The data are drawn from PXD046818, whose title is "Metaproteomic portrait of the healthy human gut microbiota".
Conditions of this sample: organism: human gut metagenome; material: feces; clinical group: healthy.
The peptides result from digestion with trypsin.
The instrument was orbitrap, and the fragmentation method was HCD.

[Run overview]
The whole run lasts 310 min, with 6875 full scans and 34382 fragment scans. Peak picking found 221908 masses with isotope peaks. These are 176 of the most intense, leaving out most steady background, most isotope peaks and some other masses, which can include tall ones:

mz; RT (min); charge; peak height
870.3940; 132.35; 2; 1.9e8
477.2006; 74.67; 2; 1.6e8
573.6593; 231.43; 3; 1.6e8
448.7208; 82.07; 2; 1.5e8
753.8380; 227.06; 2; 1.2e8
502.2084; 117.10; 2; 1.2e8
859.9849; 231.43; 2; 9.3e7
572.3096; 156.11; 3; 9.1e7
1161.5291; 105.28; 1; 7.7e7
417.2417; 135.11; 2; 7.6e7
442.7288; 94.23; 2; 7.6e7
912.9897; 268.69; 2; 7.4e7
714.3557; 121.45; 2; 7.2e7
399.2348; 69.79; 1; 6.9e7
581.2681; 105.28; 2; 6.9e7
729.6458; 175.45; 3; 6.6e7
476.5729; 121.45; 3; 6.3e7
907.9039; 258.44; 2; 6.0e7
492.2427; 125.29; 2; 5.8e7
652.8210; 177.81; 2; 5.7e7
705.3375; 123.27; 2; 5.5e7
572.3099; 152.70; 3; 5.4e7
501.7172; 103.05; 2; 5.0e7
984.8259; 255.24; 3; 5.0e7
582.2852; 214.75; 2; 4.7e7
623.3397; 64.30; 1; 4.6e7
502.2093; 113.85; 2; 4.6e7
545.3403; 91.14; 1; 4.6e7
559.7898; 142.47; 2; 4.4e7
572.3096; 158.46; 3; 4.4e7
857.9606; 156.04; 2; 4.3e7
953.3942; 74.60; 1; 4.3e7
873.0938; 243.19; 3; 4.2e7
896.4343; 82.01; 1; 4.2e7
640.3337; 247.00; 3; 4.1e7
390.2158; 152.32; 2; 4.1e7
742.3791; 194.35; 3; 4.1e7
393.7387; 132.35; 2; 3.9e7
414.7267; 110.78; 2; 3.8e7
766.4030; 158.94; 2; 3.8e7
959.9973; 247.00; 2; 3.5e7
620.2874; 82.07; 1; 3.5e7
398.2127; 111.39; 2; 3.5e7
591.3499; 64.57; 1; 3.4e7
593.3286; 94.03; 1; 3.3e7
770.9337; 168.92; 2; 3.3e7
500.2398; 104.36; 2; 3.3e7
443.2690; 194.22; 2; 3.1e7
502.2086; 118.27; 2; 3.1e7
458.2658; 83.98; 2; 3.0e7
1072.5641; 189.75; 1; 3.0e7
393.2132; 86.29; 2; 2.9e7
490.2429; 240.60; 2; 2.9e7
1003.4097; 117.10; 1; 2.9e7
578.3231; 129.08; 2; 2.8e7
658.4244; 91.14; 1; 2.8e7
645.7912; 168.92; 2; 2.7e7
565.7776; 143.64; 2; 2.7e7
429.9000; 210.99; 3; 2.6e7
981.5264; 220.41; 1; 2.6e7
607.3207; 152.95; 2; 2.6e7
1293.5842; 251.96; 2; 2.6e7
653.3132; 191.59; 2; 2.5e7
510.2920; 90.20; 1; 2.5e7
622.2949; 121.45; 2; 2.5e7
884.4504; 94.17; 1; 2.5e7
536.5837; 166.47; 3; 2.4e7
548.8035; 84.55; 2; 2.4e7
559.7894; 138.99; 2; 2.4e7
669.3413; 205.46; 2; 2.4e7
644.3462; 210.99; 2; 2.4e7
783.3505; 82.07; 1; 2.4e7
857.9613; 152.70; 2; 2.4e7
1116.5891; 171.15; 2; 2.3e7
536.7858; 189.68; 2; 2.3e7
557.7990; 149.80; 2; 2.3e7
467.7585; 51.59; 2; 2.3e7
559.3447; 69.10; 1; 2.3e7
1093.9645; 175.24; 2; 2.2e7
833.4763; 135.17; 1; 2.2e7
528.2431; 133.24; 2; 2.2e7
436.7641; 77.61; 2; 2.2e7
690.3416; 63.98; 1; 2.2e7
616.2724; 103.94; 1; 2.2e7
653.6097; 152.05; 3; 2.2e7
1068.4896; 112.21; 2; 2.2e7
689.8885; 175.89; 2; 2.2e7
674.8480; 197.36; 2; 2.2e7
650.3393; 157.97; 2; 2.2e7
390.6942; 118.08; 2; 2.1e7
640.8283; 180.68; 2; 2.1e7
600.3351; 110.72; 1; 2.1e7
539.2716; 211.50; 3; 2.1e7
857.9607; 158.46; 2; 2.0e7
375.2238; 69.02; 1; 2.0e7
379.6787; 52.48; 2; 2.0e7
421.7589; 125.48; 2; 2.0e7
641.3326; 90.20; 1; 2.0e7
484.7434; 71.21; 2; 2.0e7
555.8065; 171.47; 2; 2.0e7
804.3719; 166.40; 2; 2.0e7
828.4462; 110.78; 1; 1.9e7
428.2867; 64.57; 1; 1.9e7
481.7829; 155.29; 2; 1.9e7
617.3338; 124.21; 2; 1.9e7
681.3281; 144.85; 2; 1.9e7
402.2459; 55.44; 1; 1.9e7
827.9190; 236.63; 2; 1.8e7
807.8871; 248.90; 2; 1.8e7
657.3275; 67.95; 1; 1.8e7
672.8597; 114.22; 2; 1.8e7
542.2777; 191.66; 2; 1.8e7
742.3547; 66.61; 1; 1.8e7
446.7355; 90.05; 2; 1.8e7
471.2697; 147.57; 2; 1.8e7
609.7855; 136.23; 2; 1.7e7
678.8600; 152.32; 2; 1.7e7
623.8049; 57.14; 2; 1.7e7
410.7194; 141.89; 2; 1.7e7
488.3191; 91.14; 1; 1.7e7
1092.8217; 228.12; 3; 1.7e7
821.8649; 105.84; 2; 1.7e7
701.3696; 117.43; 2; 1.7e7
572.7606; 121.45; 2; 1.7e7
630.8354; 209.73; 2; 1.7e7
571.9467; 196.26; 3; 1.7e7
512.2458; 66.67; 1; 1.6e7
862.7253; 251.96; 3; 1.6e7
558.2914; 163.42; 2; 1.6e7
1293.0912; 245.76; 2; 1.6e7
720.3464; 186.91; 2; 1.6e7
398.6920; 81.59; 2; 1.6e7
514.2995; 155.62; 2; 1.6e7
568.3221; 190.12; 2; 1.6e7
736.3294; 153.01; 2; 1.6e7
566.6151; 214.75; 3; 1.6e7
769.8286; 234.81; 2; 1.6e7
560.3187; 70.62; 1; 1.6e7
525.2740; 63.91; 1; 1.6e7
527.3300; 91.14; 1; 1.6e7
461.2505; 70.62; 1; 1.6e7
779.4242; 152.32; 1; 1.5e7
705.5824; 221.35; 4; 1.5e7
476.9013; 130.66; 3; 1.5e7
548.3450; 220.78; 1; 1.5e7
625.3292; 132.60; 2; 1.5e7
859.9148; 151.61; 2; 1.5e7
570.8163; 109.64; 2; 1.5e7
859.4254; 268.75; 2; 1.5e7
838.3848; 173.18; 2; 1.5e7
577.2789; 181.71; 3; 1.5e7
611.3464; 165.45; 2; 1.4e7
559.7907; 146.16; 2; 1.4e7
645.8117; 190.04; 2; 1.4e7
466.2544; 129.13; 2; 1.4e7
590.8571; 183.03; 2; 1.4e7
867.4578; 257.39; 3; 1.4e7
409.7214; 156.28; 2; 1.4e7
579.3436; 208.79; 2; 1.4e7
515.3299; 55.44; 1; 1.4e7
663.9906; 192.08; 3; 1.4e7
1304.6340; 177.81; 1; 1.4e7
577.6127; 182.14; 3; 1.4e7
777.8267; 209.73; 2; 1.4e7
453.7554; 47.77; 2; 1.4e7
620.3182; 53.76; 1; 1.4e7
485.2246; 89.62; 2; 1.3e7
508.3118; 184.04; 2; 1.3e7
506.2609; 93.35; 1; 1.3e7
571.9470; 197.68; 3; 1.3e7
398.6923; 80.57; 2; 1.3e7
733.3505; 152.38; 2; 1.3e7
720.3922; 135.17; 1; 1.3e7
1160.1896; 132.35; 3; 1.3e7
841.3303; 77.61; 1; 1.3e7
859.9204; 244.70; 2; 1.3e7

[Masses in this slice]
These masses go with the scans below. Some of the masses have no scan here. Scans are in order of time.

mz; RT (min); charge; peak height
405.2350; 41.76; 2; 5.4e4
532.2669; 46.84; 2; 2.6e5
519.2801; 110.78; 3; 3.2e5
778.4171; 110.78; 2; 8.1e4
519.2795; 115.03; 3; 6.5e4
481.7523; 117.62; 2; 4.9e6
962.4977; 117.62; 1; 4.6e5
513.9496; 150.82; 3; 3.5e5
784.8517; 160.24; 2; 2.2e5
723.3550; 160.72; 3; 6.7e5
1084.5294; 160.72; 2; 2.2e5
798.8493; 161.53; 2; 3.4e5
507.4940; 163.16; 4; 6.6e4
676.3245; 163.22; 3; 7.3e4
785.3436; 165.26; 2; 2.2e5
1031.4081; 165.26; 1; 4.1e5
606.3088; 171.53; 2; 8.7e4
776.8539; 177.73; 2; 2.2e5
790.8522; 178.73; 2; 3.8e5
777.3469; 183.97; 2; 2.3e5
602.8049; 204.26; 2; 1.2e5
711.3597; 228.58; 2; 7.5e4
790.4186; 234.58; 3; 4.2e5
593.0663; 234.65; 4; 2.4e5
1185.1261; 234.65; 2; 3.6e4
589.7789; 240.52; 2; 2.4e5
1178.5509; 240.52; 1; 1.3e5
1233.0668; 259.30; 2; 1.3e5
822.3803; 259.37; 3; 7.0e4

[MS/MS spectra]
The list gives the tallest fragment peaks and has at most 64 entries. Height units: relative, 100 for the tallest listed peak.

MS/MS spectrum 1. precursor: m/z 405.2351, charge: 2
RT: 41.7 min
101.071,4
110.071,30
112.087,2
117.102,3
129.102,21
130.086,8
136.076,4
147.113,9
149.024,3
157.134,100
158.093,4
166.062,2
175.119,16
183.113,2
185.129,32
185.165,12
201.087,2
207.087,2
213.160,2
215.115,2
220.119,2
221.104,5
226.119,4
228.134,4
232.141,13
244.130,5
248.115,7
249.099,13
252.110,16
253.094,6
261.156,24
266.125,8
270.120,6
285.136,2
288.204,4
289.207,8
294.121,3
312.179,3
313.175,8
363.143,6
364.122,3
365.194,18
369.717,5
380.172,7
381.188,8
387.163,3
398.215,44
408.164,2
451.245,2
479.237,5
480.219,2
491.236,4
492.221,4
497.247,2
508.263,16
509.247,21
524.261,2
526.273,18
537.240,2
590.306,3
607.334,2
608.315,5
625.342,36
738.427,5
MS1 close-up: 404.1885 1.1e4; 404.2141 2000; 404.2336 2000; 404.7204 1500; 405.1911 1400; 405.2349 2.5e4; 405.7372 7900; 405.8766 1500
Plausible peptides:
* ALVQHNK | 99%
Interpreted peaks: 147.11: y1, 261.16: y2, 398.22: y3, 526.27: y4, 625.34: y5, 313.18: y5^2, 738.43: y6, 369.72: y6^2, 185.13: b2, 129.10: y1-H2O, 130.09: y1-NH3, 244.13: y2-NH3, 381.19: y3-NH3, 508.26: y4-H2O, 509.25: y4-NH3, 608.32: y5-NH3, 157.13: a2, 185.17: int(LV-CO), 213.16: int(LV), 228.13: int(VQ), 252.11: int(HN), 266.13: int(QH), 365.19: int(VQH), 479.24: int(VQHN), 101.07: Imm-Q, 110.07: Imm-H

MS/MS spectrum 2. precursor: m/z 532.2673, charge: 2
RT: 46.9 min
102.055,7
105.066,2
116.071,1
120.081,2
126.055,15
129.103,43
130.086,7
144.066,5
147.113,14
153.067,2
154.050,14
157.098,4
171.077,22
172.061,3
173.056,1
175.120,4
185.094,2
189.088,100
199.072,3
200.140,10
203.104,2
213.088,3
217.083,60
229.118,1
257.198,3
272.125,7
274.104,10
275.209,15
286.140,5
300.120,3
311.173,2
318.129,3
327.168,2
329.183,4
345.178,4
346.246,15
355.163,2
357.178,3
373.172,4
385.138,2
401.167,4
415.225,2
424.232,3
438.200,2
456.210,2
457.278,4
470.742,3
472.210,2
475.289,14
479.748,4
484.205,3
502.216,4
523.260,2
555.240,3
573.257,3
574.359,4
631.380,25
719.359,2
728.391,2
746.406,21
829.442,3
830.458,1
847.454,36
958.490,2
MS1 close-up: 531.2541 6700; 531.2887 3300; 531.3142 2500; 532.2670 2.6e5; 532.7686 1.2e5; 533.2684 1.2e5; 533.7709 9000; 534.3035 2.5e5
Plausible peptides:
* SETDGVEAKK | 99%
Interpreted peaks: 147.11: y1, 275.21: y2, 346.25: y3, 475.29: y4, 574.36: y5, 631.38: y6, 746.41: y7, 847.45: y8, 424.23: y8^2, 217.08: b2, 318.13: b3, 129.10: y1-H2O, 130.09: y1-NH3, 257.20: y2-H2O, 457.28: y4-H2O, 728.39: y7-H2O, 829.44: y8-H2O, 415.23: y8-H2O^2, 958.49: y9-H2O, 479.75: y9-H2O^2, 199.07: b2-H2O, 300.12: b3-H2O, 189.09: a2, 523.26: prec-H2O^2, 157.10: int(GV), 173.06: int(DG), 200.14: int(AK), 229.12: int(VE), 272.13: int(DGV), 274.10: int(TDG), 286.14: int(GVE), 311.17: int(EAK-H2O), 329.18: int(EAK), 357.18: int(GVEA), 373.17: int(TDGV), 401.17: int(DGVE), 102.06: Imm-E

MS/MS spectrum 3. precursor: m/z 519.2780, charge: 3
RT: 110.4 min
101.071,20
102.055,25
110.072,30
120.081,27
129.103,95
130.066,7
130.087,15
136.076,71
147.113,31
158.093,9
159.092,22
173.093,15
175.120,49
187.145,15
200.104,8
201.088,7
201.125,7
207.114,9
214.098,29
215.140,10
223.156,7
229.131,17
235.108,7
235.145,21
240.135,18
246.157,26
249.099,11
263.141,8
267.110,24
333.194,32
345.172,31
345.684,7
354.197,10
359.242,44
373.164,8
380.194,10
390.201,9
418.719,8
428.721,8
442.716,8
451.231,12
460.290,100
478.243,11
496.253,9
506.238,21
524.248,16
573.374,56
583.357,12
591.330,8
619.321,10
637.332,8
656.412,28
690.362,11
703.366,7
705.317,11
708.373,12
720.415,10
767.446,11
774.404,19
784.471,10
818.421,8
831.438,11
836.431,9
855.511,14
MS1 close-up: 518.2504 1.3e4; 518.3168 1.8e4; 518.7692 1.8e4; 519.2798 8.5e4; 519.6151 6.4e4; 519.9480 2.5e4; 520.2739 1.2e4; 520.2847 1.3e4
Plausible peptides:
* EKEHLAQM[+15.9949]LTIAR | 99%
Interpreted peaks: 175.12: y1, 246.16: y2, 359.24: y3, 460.29: y4, 573.37: y5, 720.42: y6, 524.25: b4, 637.33: b5, 708.37: b6, 836.43: b7, 418.72: b7^2, 158.09: y1-NH3, 229.13: y2-NH3, 656.41: y6-CH4SO, 784.47: y7-CH4SO, 831.44: y7-NH3, 855.51: y8-CH4SO, 240.14: b2-H2O, 506.24: b4-H2O, 619.32: b5-H2O, 690.36: b6-H2O, 345.68: b6-H2O^2, 818.42: b7-H2O, 102.06: a1, 496.25: a4, 187.15: int(LT-CO), 200.10: int(AQ), 215.14: int(LT), 249.10: int(EH-H2O), 267.11: int(EH), 380.19: int(EHL), 451.23: int(EHLA), 101.07: Imm-Q, 110.07: Imm-H

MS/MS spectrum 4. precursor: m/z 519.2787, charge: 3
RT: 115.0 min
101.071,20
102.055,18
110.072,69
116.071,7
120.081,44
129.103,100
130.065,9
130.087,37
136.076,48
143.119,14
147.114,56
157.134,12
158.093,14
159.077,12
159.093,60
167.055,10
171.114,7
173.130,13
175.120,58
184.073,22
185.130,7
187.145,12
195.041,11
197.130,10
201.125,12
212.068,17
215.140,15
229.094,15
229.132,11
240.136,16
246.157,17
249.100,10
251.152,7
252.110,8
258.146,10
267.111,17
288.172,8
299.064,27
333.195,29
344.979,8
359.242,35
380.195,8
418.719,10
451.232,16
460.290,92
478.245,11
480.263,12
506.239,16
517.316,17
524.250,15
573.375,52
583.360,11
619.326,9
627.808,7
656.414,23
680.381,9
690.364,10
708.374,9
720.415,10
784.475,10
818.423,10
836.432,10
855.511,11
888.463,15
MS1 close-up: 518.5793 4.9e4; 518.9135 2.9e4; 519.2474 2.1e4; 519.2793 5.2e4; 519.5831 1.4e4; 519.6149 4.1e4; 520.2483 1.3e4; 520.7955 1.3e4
Same precursor as scan 3, but 5 min later. Recurring here: that scan's b7, b7^2, y1, y2, y3, y4, y5 and y6.
Plausible peptides:
* EKEHLAQM[+15.9949]LTIAR | 99%
Interpreted peaks: 175.12: y1, 246.16: y2, 359.24: y3, 460.29: y4, 573.38: y5, 720.42: y6, 258.15: b2, 524.25: b4, 708.37: b6, 836.43: b7, 418.72: b7^2, 158.09: y1-NH3, 229.13: y2-NH3, 656.41: y6-CH4SO, 784.48: y7-CH4SO, 855.51: y8-CH4SO, 240.14: b2-H2O, 506.24: b4-H2O, 619.33: b5-H2O, 690.36: b6-H2O, 818.42: b7-H2O, 102.06: a1, 680.38: a6, 380.20: int(EHL), 451.23: int(EHLA), 101.07: Imm-Q, 110.07: Imm-H

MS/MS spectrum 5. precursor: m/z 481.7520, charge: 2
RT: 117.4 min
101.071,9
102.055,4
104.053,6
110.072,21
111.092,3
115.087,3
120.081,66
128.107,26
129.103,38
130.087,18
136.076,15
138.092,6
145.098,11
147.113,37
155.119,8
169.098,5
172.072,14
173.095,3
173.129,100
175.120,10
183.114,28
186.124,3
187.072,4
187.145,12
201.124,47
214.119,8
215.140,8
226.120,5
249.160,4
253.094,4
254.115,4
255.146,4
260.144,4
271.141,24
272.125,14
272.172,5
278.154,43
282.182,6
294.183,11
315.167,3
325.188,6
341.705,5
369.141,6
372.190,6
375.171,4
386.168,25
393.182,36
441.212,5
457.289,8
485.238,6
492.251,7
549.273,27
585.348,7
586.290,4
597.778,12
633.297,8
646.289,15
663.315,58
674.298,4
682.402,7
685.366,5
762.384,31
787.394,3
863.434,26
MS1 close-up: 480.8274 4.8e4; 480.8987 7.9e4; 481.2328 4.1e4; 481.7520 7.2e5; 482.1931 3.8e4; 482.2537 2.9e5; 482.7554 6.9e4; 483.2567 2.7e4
Plausible peptides:
* VTVNGVDMK | 99%
Interpreted peaks: 147.11: y1, 278.15: y2, 393.18: y3, 492.25: y4, 549.27: y5, 663.32: y6, 762.38: y7, 863.43: y8, 201.12: b2, 129.10: y1-H2O, 130.09: y1-NH3, 260.14: y2-H2O, 375.17: y3-H2O, 646.29: y6-NH3, 183.11: b2-H2O, 282.18: b3-H2O, 173.13: a2, 172.07: int(NG), 186.12: int(VN-CO), 214.12: int(VN), 271.14: int(VNG), 272.13: int(GVD), 315.17: int(TVN), 372.19: int(TVNG), 386.17: int(NGVD), 104.05: Imm-M

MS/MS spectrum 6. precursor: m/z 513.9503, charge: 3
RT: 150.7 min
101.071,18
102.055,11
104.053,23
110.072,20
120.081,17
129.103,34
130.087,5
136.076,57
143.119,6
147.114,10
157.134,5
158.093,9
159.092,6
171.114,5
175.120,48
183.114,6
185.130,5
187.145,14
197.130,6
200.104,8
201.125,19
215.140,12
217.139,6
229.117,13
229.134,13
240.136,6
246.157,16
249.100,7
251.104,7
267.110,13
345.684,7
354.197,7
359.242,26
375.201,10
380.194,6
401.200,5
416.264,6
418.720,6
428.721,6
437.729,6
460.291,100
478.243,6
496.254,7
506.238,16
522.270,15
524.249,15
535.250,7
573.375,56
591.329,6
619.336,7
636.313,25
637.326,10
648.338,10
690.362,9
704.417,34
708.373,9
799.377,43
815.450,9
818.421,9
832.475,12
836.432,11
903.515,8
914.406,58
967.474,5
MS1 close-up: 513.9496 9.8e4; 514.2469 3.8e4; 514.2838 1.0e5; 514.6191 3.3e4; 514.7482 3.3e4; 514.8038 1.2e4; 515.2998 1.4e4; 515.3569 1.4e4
Compared with scan 3, the neutral mass is about 15.98 Da lighter. The peaks in common include that scan's b6, b7, b7^2, y1, y2, y3, y4 and y5. Shifted by that mass: scan 3's y6 to 704.42.
Plausible peptides:
* EKEHLAQMLTIAR | 99%
Interpreted peaks: 175.12: y1, 246.16: y2, 359.24: y3, 460.29: y4, 573.38: y5, 704.42: y6, 832.48: y7, 903.52: y8, 524.25: b4, 708.37: b6, 836.43: b7, 418.72: b7^2, 967.47: b8, 158.09: y1-NH3, 229.13: y2-NH3, 815.45: y7-NH3, 240.14: b2-H2O, 506.24: b4-H2O, 690.36: b6-H2O, 345.68: b6-H2O^2, 818.42: b7-H2O, 102.06: a1, 496.25: a4, 157.13: int(LA-CO), 185.13: int(LA), 187.15: int(LT-CO), 197.13: int(LT-H2O), 200.10: int(AQ), 215.14: int(LT), 249.10: int(EH-H2O), 267.11: int(EH), 380.19: int(EHL), 101.07: Imm-Q, 104.05: Imm-M, 110.07: Imm-H

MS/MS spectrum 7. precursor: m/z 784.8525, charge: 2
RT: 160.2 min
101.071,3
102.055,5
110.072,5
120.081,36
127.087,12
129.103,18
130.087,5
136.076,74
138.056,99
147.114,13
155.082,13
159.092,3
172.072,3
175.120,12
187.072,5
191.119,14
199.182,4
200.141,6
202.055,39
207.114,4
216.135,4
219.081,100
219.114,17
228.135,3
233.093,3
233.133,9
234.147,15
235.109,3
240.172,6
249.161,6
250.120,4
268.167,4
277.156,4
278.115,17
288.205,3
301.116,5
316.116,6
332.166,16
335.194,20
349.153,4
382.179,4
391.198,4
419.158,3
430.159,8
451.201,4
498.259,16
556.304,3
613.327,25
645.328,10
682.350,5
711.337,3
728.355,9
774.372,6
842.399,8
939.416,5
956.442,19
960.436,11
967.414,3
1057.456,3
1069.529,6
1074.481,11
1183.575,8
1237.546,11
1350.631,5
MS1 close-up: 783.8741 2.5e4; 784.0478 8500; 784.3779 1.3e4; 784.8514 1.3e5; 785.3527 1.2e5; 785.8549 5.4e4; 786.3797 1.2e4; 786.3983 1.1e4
Plausible peptides:
* AM[+15.9949]IYNGEEFYTSK | 99%
Interpreted peaks: 147.11: y1, 234.15: y2, 335.19: y3, 498.26: y4, 645.33: y5, 774.37: y6, 960.44: y8, 1074.48: y9, 1237.55: y10, 1350.63: y11, 219.08: b2, 332.17: b3, 129.10: y1-H2O, 130.09: y1-NH3, 216.14: y2-H2O, 1057.46: y9-NH3, 155.08: b2-CH4SO, 268.17: b3-CH4SO, 172.07: int(NG), 187.07: int(GE), 249.16: int(IY-CO), 250.12: int(YN-CO), 277.16: int(IY), 278.12: int(YN), 301.12: int(NGE), 316.12: int(GEE), 391.20: int(IYN), 430.16: int(NGEE), 102.06: Imm-E, 120.08: Imm-F, 136.08: Imm-Y

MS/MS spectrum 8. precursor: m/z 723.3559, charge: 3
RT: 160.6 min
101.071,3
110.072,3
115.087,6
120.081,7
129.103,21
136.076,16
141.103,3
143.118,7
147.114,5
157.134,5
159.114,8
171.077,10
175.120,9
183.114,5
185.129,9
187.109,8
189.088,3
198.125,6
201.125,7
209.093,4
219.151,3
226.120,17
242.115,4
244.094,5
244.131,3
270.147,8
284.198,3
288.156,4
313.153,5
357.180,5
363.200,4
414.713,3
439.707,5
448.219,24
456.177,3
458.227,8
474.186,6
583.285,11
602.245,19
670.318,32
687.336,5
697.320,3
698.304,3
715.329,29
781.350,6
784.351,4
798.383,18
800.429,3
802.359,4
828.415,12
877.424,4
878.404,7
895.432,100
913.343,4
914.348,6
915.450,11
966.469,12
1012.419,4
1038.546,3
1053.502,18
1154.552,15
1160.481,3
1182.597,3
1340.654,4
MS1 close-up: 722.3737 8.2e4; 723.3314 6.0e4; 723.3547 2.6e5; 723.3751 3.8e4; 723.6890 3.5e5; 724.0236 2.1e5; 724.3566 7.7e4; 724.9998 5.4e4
Plausible peptides:
* DDKDQIISVTSAPQSGYSTR | 99%
Interpreted peaks: 175.12: y1, 363.20: y3, 583.29: y5, 670.32: y6, 798.38: y7, 895.43: y8, 448.22: y8^2, 966.47: y9, 1053.50: y10, 1154.55: y11, 1340.65: y13, 474.19: b4, 602.25: b5, 715.33: b6, 828.42: b7, 414.71: b7^2, 915.45: b8, 458.23: b8^2, 781.35: y7-NH3, 877.42: y8-H2O, 878.40: y8-NH3, 439.71: y8-NH3^2, 171.08: b3-H2O^2, 456.18: b4-H2O, 697.32: b6-H2O, 698.30: b6-NH3, 687.34: a6, 159.11: int(SV-CO), 183.11: int(IS-H2O), 187.11: int(SV), 189.09: int(TS), 198.13: int(PQ-CO), 201.13: int(IS), 226.12: int(PQ), 244.09: int(DQ), 244.13: int(DK), 270.15: int(SVT-H2O), 288.16: int(SVT), 313.15: int(PQS), 357.18: int(DQI), 101.07: Imm-Q, 136.08: Imm-Y

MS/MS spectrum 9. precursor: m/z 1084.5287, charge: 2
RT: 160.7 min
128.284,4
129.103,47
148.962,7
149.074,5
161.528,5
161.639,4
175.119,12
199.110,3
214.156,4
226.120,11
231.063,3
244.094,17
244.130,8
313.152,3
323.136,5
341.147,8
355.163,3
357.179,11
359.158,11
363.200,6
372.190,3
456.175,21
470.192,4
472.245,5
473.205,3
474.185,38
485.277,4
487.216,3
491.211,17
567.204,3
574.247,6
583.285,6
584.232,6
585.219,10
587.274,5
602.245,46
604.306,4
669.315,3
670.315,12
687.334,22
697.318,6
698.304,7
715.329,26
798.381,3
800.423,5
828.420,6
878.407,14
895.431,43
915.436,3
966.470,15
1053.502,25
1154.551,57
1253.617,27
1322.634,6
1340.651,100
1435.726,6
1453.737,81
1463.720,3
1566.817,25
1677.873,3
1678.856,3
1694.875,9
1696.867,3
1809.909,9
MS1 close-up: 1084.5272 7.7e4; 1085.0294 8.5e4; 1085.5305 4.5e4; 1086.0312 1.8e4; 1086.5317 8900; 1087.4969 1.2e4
The same neutral mass as scan 8, at another charge and at about the same time. Recurring here: scan 8's y5, y6, y7, y8, y9, y10, y11 and y13.
Plausible peptides:
* DDKDQIISVTSAPQSGYSTR | 99%
Interpreted peaks: 175.12: y1, 363.20: y3, 583.29: y5, 670.32: y6, 798.38: y7, 895.43: y8, 966.47: y9, 1053.50: y10, 1154.55: y11, 1253.62: y12, 1340.65: y13, 1453.74: y14, 1566.82: y15, 1694.88: y16, 1809.91: y17, 231.06: b2, 359.16: b3, 474.19: b4, 602.25: b5, 715.33: b6, 828.42: b7, 878.41: y8-NH3, 1322.63: y13-H2O, 1435.73: y14-H2O, 341.15: b3-H2O, 456.18: b4-H2O, 584.23: b5-H2O, 585.22: b5-NH3, 697.32: b6-H2O, 698.30: b6-NH3, 574.25: a5, 687.33: a6, 800.42: a7, 226.12: int(PQ), 244.09: int(DQ), 244.13: int(DK), 313.15: int(PQS), 357.18: int(DQI), 372.19: int(KDQ), 485.28: int(KDQI), 487.22: int(DKDQ)

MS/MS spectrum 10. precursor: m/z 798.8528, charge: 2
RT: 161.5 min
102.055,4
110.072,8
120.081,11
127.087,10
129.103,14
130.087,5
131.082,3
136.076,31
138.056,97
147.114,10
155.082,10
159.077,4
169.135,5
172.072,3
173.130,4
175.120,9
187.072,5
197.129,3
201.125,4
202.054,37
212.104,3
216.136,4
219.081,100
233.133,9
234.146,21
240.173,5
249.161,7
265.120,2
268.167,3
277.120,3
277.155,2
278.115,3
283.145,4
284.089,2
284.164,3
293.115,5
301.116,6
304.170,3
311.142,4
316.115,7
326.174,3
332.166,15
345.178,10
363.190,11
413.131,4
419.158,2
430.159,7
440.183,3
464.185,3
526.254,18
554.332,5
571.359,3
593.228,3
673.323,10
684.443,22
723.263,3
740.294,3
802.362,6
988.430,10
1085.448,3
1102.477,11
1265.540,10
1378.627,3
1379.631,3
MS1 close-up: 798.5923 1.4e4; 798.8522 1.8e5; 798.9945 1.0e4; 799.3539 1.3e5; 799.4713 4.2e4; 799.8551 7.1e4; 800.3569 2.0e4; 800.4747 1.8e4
Against scan 7, the neutral mass is about 28.00 Da heavier. The peaks in common include scan 7's b2, b3, y1 and y2. Moved by the same mass: that scan's y3 to 363.19, y4 to 526.25, y5 to 673.32, y6 to 802.36, y8 to 988.43.
Plausible peptides:
* AM[+15.9949]IYNGEEFYT[+27.9949]SK | 90%
Interpreted peaks: 147.11: y1, 234.15: y2, 363.19: y3, 526.25: y4, 673.32: y5, 802.36: y6, 988.43: y8, 1102.48: y9, 1265.54: y10, 1378.63: y11, 219.08: b2, 332.17: b3, 129.10: y1-H2O, 130.09: y1-NH3, 216.14: y2-H2O, 345.18: y3-H2O, 1085.45: y9-NH3, 155.08: b2-CH4SO, 268.17: b3-CH4SO, 304.17: a3, 159.08: int(GE-CO), 172.07: int(NG), 187.07: int(GE), 249.16: int(IY-CO), 265.12: int(YT[+27.9949]-CO), 277.12: int(EF), 277.16: int(IY), 278.12: int(YN), 283.15: int(FY-CO), 293.12: int(YT[+27.9949]), 301.12: int(NGE), 311.14: int(FY), 316.12: int(GEE), 430.16: int(NGEE), 440.18: int(EFY), 102.06: Imm-E, 120.08: Imm-F, 136.08: Imm-Y, 1379.63: y11 isotope

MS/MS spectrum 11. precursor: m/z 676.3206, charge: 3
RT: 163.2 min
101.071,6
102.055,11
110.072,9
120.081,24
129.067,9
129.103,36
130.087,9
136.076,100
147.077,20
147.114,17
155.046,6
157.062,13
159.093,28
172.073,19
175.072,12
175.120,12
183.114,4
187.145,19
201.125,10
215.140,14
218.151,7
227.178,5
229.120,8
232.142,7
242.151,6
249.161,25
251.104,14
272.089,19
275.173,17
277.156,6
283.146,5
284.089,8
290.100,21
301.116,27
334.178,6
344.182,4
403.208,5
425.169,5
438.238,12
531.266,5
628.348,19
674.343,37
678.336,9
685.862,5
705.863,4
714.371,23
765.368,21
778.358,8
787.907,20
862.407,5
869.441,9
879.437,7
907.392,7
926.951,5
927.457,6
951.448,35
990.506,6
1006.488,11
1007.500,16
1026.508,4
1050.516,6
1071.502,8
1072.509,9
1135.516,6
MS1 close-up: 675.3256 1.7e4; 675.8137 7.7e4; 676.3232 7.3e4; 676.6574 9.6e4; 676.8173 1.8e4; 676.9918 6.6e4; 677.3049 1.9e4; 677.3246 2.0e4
Plausible peptides:
* SSDYFGN[+0.9840]GRVTEFKYGAK | 98%
Interpreted peaks: 147.11: y1, 218.15: y2, 275.17: y3, 438.24: y4, 628.35: y11^2, 685.86: y12^2, 714.37: y13^2, 787.91: y14^2, 869.44: y15^2, 926.95: y16^2, 175.07: b2, 290.10: b3, 129.10: y1-H2O, 130.09: y1-NH3, 201.13: y2-NH3, 705.86: y13-NH3^2, 157.06: b2-H2O, 272.09: b3-H2O, 147.08: a2, 101.07: int(GA-CO), 129.07: int(GA), 102.06: Imm-E, 120.08: Imm-F, 136.08: Imm-Y, 927.46: y16^2 isotope

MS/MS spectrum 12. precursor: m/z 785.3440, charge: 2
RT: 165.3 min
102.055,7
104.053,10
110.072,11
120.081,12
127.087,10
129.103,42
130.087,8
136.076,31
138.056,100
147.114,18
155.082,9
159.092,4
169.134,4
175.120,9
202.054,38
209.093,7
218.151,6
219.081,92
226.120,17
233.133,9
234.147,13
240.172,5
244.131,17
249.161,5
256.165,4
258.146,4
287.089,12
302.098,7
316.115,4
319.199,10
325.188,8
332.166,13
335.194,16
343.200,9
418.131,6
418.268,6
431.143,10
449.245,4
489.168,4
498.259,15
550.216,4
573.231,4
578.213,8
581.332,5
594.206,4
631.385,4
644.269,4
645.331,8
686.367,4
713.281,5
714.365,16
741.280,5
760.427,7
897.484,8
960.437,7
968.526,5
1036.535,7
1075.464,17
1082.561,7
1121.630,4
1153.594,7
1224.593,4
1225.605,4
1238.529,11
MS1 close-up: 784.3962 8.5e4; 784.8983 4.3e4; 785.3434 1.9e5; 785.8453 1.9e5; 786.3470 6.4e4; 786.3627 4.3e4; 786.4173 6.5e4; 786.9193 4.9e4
Against scan 7, the neutral mass is about 0.98 Da heavier. The peaks in common include that scan's b2, b3, y1, y2, y3, y4, y5 and y8. Moved by the same mass: that scan's y9 to 1075.46, y10 to 1238.53.
Plausible peptides:
* AM[+15.9949]IYN[+0.9840]GEEFYTSK | 99%
Interpreted peaks: 147.11: y1, 234.15: y2, 335.19: y3, 498.26: y4, 645.33: y5, 960.44: y8, 1075.46: y9, 1238.53: y10, 219.08: b2, 332.17: b3, 129.10: y1-H2O, 130.09: y1-NH3, 155.08: b2-CH4SO, 302.10: int(N[+0.9840]GE), 316.12: int(GEE), 431.14: int(N[+0.9840]GEE), 102.06: Imm-E, 104.05: Imm-M, 120.08: Imm-F, 136.08: Imm-Y

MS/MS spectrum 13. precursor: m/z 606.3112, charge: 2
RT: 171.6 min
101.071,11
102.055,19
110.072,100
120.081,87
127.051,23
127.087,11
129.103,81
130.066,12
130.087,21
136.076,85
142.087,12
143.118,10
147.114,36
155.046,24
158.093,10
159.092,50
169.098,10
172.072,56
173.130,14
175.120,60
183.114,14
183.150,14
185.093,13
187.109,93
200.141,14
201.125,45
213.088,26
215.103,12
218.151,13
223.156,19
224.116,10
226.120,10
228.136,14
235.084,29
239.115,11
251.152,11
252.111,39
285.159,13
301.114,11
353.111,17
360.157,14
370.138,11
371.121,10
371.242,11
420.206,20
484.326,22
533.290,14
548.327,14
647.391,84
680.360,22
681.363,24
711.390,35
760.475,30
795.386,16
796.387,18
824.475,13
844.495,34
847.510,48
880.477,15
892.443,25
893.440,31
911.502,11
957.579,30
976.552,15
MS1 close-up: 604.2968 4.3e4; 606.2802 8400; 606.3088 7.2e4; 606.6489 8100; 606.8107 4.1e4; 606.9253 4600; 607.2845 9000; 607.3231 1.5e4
Plausible peptides:
* GNESIYLLM[+15.9949]R | 99%
Interpreted peaks: 175.12: y1, 548.33: y4, 711.39: y5, 824.48: y6, 911.50: y7, 172.07: b2, 301.11: b3, 158.09: y1-NH3, 371.24: y3-CH4SO, 484.33: y4-CH4SO, 647.39: y5-CH4SO, 760.48: y6-CH4SO, 847.51: y7-CH4SO, 976.55: y8-CH4SO, 155.05: b2-NH3, 370.14: b4-H2O, 371.12: b4-NH3, 102.06: Imm-E, 136.08: Imm-Y

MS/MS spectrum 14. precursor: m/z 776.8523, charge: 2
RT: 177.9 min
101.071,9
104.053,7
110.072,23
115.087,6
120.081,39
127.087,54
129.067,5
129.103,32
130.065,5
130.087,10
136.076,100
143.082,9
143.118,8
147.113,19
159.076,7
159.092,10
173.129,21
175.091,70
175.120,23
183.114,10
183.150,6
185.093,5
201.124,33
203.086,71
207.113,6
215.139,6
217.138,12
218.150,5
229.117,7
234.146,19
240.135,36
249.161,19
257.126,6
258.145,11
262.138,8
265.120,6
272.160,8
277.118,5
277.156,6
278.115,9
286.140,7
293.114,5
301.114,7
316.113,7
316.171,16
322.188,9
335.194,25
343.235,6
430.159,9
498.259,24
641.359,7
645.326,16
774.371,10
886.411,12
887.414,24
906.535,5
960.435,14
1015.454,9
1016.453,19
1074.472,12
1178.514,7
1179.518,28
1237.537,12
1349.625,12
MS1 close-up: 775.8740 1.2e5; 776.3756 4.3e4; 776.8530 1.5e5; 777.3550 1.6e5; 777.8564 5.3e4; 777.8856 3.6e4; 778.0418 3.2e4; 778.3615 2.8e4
Against scan 7, this peptide measures about 16.00 Da lighter. Shared peaks include that scan's y2, y3, y4, y5, y6, y8, y9 and y10. Shifted by that mass: scan 7's b2 to 203.09, b3 to 316.17.
Plausible peptides:
* AMIYNGEEFYTSK | 99%
Interpreted peaks: 147.11: y1, 234.15: y2, 335.19: y3, 498.26: y4, 645.33: y5, 774.37: y6, 960.44: y8, 1074.47: y9, 1237.54: y10, 203.09: b2, 316.17: b3, 129.10: y1-H2O, 130.09: y1-NH3, 175.09: a2, 249.16: int(IY-CO), 265.12: int(YT), 277.12: int(EF), 277.16: int(IY), 278.12: int(YN), 301.11: int(NGE), 316.11: int(GEE), 430.16: int(NGEE), 104.05: Imm-M, 120.08: Imm-F, 136.08: Imm-Y

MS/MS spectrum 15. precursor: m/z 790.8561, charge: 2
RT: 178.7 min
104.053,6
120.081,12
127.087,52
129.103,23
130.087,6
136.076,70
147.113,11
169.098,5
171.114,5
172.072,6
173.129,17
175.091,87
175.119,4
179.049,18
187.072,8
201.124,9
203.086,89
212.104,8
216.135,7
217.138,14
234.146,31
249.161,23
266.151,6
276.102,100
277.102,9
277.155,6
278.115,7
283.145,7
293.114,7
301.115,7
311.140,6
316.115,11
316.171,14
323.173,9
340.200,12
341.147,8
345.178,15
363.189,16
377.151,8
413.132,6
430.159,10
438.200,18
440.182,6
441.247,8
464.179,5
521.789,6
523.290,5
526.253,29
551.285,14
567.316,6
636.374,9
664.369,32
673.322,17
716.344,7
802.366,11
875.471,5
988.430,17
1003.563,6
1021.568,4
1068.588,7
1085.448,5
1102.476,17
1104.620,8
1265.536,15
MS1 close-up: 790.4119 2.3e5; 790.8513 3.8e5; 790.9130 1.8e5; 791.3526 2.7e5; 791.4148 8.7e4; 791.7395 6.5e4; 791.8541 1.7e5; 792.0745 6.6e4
Compared with scan 10, this peptide measures about 15.99 Da lighter. Shared peaks include scan 10's y2, y3, y4, y5, y6, y8, y9 and y10. Moved by the same mass: that scan's b2 to 203.09, b3 to 316.17.
Plausible peptides:
* AMIYNGEEFYT[+27.9949]SK | 90%
Interpreted peaks: 147.11: y1, 234.15: y2, 363.19: y3, 526.25: y4, 673.32: y5, 802.37: y6, 988.43: y8, 1102.48: y9, 1265.54: y10, 203.09: b2, 316.17: b3, 129.10: y1-H2O, 130.09: y1-NH3, 216.14: y2-H2O, 345.18: y3-H2O, 1085.45: y9-NH3, 175.09: a2, 172.07: int(NG), 187.07: int(GE), 249.16: int(IY-CO), 277.16: int(IY), 278.12: int(YN), 283.15: int(FY-CO), 293.11: int(YT[+27.9949]), 301.12: int(NGE), 311.14: int(FY), 316.12: int(GEE), 430.16: int(NGEE), 440.18: int(EFY), 464.18: int(YNGE), 104.05: Imm-M, 120.08: Imm-F, 136.08: Imm-Y

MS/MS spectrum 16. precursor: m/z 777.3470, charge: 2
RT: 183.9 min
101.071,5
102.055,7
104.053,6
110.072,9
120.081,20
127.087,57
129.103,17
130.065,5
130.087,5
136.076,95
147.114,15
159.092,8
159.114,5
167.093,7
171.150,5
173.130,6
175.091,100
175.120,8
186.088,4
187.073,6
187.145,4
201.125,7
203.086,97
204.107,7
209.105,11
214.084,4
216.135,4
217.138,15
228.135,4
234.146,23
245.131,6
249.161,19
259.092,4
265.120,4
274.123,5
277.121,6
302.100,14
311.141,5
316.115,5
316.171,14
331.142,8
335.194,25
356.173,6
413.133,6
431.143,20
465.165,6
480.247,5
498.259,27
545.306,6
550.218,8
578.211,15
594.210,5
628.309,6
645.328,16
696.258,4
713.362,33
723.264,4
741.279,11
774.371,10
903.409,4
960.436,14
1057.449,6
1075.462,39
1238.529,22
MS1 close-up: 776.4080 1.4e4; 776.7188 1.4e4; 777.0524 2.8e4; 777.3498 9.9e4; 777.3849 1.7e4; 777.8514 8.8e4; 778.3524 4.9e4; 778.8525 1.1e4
Compared with scan 14, the neutral mass is about 0.99 Da heavier. The peaks in common include scan 14's b3, y1, y2, y3, y4, y5, y6 and y8. Shifted by that mass: that scan's y9 to 1075.46, y10 to 1238.53.
Plausible peptides:
* AMIYN[+0.9840]GEEFYTSK | 99%
Interpreted peaks: 147.11: y1, 234.15: y2, 335.19: y3, 498.26: y4, 645.33: y5, 774.37: y6, 903.41: y7, 960.44: y8, 1075.46: y9, 1238.53: y10, 203.09: b2, 316.17: b3, 129.10: y1-H2O, 130.09: y1-NH3, 216.14: y2-H2O, 480.25: y4-H2O, 1057.45: y9-H2O, 175.09: a2, 187.07: int(GE), 217.14: int(MI-CO), 245.13: int(MI), 259.09: int(EE), 265.12: int(YT), 277.12: int(EF), 302.10: int(N[+0.9840]GE), 311.14: int(FY), 316.12: int(GEE), 431.14: int(N[+0.9840]GEE), 465.17: int(YN[+0.9840]GE), 102.06: Imm-E, 104.05: Imm-M, 120.08: Imm-F, 136.08: Imm-Y

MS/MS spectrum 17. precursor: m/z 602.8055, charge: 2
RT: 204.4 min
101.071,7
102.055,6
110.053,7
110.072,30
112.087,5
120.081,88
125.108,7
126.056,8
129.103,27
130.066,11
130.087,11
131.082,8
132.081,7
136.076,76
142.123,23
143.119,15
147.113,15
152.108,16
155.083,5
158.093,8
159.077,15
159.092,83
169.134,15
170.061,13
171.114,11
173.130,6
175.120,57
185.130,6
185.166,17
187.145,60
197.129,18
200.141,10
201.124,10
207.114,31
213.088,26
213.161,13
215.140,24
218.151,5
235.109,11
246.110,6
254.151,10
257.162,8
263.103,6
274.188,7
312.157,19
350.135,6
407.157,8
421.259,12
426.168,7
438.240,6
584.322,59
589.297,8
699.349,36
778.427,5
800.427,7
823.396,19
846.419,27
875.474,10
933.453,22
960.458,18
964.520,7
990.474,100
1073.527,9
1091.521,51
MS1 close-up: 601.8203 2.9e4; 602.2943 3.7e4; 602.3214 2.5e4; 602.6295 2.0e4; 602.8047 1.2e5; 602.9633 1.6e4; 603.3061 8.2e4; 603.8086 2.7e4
Plausible peptides:
* LTGSFDYFVR | 99%
Interpreted peaks: 175.12: y1, 274.19: y2, 421.26: y3, 584.32: y4, 699.35: y5, 846.42: y6, 933.45: y7, 990.47: y8, 1091.52: y9, 215.14: b2, 158.09: y1-NH3, 257.16: y2-NH3, 197.13: b2-H2O, 254.15: b3-H2O, 187.15: a2, 131.08: int(TG-CO), 159.08: int(TG), 207.11: int(SF-CO), 235.11: int(SF), 246.11: int(TGS), 263.10: int(FD), 350.14: int(SFD), 407.16: int(GSFD), 426.17: int(FDY), 112.09: Imm-R-NH3, 120.08: Imm-F, 136.08: Imm-Y

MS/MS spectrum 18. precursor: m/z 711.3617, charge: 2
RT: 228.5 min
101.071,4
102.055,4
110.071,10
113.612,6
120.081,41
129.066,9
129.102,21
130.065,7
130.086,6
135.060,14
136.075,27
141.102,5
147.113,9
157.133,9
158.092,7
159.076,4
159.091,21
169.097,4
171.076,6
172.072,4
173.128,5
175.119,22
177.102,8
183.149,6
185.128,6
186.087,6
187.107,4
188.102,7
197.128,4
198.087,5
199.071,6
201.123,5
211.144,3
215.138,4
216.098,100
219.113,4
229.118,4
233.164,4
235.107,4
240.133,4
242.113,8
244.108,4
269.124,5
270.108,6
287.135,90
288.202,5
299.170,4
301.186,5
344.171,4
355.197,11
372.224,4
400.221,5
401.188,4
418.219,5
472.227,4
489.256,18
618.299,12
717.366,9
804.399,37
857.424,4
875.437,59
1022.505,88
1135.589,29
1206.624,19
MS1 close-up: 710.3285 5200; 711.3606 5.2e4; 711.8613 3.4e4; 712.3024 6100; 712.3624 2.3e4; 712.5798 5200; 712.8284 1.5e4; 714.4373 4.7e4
Plausible peptides:
* QSAFLQSEARER | 40%
* QSALFQSEARER | 5%
* other | 55%
These differ by one swap of neighbours.
Interpreted peaks for the first candidate: 175.12: y1, 875.44: y7, 1135.59: y9, 1206.62: y10, 216.10: b2, 287.14: b3, 158.09: y1-NH3, 857.42: y7-H2O, 198.09: b2-H2O, 199.07: b2-NH3, 269.12: b3-H2O, 270.11: b3-NH3, 101.07: a1, 188.10: a2, 159.08: int(SA), 219.11: int(AF), 102.06: Imm-E, 120.08: Imm-F

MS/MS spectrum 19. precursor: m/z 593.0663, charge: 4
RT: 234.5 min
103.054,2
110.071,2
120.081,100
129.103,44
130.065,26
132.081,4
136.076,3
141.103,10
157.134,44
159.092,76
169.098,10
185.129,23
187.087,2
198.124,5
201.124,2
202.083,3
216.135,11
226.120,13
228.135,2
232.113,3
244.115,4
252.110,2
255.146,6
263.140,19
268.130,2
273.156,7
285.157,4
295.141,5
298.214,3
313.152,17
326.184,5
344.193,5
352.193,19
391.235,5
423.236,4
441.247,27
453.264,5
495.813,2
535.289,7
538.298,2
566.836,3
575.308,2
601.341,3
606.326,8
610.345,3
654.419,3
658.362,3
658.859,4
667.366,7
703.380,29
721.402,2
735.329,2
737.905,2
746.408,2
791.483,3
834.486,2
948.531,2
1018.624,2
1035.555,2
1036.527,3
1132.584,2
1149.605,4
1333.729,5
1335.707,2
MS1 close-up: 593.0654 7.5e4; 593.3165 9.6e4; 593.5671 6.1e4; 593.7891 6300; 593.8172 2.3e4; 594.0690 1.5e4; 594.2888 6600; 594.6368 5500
Plausible peptides:
* AILDKLHNLNSNWFPAGSKPF | 99%
Interpreted peaks: 263.14: y2, 391.24: y3, 535.29: y5, 606.33: y6, 703.38: y7, 352.19: y7^2, 1036.53: y9, 1149.61: y20^2, 575.31: y20^4, 185.13: b2, 298.21: b3, 654.42: b6, 791.48: b7, 453.26: b8^2, 610.35: b11^2, 1333.73: b12, 667.37: b12^2, 601.34: b11-H2O^2, 658.36: b12-H2O^2, 658.86: b12-NH3^2, 157.13: a2, 141.10: int(PA-CO), 169.10: int(PA), 198.12: int(SK-H2O), 202.08: int(NS), 216.14: int(SK), 226.12: int(PAG), 228.14: int(NL), 252.11: int(HN), 255.15: int(GSK-H2O), 273.16: int(GSK), 313.15: int(PAGS), 344.19: int(AGSK), 441.25: int(PAGSK), 538.30: int(PAGSKP), 110.07: Imm-H, 120.08: Imm-F, 159.09: Imm-W

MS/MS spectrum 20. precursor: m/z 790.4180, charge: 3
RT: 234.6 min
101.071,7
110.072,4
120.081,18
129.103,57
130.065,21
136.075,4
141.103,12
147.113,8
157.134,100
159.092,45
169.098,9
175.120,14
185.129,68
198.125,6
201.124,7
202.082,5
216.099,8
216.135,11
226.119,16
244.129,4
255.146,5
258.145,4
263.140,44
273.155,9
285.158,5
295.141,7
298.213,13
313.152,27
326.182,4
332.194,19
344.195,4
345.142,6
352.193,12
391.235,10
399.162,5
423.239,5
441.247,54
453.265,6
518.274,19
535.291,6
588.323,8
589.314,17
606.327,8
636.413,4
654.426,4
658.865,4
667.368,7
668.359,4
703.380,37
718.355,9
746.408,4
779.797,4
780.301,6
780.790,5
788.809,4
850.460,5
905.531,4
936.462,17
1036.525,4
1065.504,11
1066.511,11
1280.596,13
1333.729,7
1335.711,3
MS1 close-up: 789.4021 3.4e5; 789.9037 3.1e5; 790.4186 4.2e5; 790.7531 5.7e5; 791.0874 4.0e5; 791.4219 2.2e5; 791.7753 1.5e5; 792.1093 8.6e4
The same neutral mass as scan 19, at another charge and at about the same time. Shared peaks include scan 19's b12^2, y2, y3, y5, y6, y7, y7^2 and y9.
Plausible peptides:
* AILDKLHNLNSNWFPAGSKPF | 99%
Interpreted peaks: 263.14: y2, 391.24: y3, 535.29: y5, 606.33: y6, 703.38: y7, 352.19: y7^2, 1036.53: y9, 185.13: b2, 298.21: b3, 654.43: b6, 905.53: b8, 453.27: b8^2, 1333.73: b12, 667.37: b12^2, 636.41: b6-H2O, 157.13: a2, 141.10: int(PA-CO), 169.10: int(PA), 198.13: int(SK-H2O), 202.08: int(NS), 216.10: int(AGS), 216.14: int(SK), 226.12: int(PAG), 244.13: int(DK), 255.15: int(GSK-H2O), 273.16: int(GSK), 313.15: int(PAGS), 344.20: int(AGSK), 441.25: int(PAGSK), 110.07: Imm-H, 120.08: Imm-F, 159.09: Imm-W

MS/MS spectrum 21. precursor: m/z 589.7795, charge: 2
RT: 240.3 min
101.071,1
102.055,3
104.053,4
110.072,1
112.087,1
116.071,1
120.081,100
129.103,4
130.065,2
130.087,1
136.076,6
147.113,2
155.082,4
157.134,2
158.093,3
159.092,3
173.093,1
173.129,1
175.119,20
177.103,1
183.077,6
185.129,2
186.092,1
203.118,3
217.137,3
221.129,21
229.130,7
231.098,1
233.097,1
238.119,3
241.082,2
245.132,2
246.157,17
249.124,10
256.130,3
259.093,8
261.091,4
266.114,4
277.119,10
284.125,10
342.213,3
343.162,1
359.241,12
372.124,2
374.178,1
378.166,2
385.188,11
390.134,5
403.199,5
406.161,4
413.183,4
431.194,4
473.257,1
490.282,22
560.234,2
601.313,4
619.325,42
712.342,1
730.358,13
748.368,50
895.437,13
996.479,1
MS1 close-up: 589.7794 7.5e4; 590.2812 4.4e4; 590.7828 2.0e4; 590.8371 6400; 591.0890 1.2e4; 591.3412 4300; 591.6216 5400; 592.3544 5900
Plausible peptides:
* [-17.0265]-QATFEEMIAR | 99%
Interpreted peaks: 175.12: y1, 246.16: y2, 359.24: y3, 490.28: y4, 619.33: y5, 748.37: y6, 895.44: y7, 996.48: y8, 183.08: b2, 284.13: b3, 431.19: b4, 560.23: b5, 158.09: y1-NH3, 229.13: y2-NH3, 342.21: y3-NH3, 473.26: y4-NH3, 601.31: y5-H2O, 730.36: y6-H2O, 266.11: b3-H2O, 413.18: b4-H2O, 155.08: a2, 256.13: a3, 403.20: a4, 157.13: int(IA-CO), 173.09: int(AT), 185.13: int(IA), 217.14: int(MI-CO), 221.13: int(TF-CO), 231.10: int(EE-CO), 233.10: int(EM-CO), 241.08: int(EE-H2O), 245.13: int(MI), 249.12: int(TF), 259.09: int(EE), 261.09: int(EM), 277.12: int(FE), 372.12: int(EEM-H2O), 374.18: int(EMI), 378.17: int(TFE), 390.13: int(EEM), 406.16: int(FEE), 101.07: Imm-Q, 102.06: Imm-E, 104.05: Imm-M, 112.09: Imm-R-NH3, 120.08: Imm-F

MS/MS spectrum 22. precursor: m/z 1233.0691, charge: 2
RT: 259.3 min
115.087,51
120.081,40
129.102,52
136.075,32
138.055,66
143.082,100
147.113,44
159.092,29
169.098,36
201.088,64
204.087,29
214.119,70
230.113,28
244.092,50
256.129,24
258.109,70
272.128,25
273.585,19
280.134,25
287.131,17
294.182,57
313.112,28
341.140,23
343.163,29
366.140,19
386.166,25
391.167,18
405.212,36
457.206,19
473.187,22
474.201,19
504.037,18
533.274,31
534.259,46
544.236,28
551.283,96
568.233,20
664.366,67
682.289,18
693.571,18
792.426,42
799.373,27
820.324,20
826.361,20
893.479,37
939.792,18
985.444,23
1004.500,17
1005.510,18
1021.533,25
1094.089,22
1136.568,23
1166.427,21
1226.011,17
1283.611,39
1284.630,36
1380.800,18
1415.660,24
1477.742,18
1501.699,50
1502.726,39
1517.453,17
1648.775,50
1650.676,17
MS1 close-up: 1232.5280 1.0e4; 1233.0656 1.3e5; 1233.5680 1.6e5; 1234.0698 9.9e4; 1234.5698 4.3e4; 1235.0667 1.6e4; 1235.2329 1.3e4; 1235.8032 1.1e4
Plausible peptides:
* AAAEGGSSSVFSMFDQTQIQEFK | 99%
Interpreted peaks: 147.11: y1, 294.18: y2, 551.28: y4, 664.37: y5, 792.43: y6, 893.48: y7, 1021.53: y8, 1136.57: y9, 1283.61: y10, 1501.70: y12, 1648.78: y13, 143.08: b2, 214.12: b3, 343.16: b4, 457.21: b6, 544.24: b7, 129.10: y1-H2O, 405.21: y3-H2O, 533.27: y4-H2O, 534.26: y4-NH3, 1004.50: y8-NH3, 115.09: a2, 201.09: int(AE), 230.11: int(QT), 244.09: int(DQ), 258.11: int(QE), 120.08: Imm-F, 1005.51: y8-NH3 isotope

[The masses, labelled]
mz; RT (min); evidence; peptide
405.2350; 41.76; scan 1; ALVQHNK
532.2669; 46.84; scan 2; SETDGVEAKK
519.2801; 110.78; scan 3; EKEHLAQM[+15.9949]LTIAR
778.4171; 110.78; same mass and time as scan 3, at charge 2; EKEHLAQM[+15.9949]LTIAR
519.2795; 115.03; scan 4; EKEHLAQM[+15.9949]LTIAR
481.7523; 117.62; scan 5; VTVNGVDMK
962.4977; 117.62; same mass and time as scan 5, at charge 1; VTVNGVDMK
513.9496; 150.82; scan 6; EKEHLAQMLTIAR
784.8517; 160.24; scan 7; AM[+15.9949]IYNGEEFYTSK
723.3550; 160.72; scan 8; DDKDQIISVTSAPQSGYSTR
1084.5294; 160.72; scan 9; DDKDQIISVTSAPQSGYSTR
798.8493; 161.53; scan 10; AM[+15.9949]IYNGEEFYT[+27.9949]SK
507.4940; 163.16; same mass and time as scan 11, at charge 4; SSDYFGN[+0.9840]GRVTEFKYGAK
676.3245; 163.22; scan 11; SSDYFGN[+0.9840]GRVTEFKYGAK
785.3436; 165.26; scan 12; AM[+15.9949]IYN[+0.9840]GEEFYTSK
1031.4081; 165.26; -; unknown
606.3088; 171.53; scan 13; GNESIYLLM[+15.9949]R
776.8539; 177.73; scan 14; AMIYNGEEFYTSK
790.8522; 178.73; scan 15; AMIYNGEEFYT[+27.9949]SK
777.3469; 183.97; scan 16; AMIYN[+0.9840]GEEFYTSK
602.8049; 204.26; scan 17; LTGSFDYFVR
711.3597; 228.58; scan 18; QSAFLQSEARER (only a guess)
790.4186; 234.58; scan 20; AILDKLHNLNSNWFPAGSKPF
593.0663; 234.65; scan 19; AILDKLHNLNSNWFPAGSKPF
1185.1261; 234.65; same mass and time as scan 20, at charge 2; AILDKLHNLNSNWFPAGSKPF
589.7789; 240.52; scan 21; [-17.0265]-QATFEEMIAR
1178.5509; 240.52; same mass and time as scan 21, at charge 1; [-17.0265]-QATFEEMIAR
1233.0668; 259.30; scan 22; AAAEGGSSSVFSMFDQTQIQEFK
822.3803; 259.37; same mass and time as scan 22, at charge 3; AAAEGGSSSVFSMFDQTQIQEFK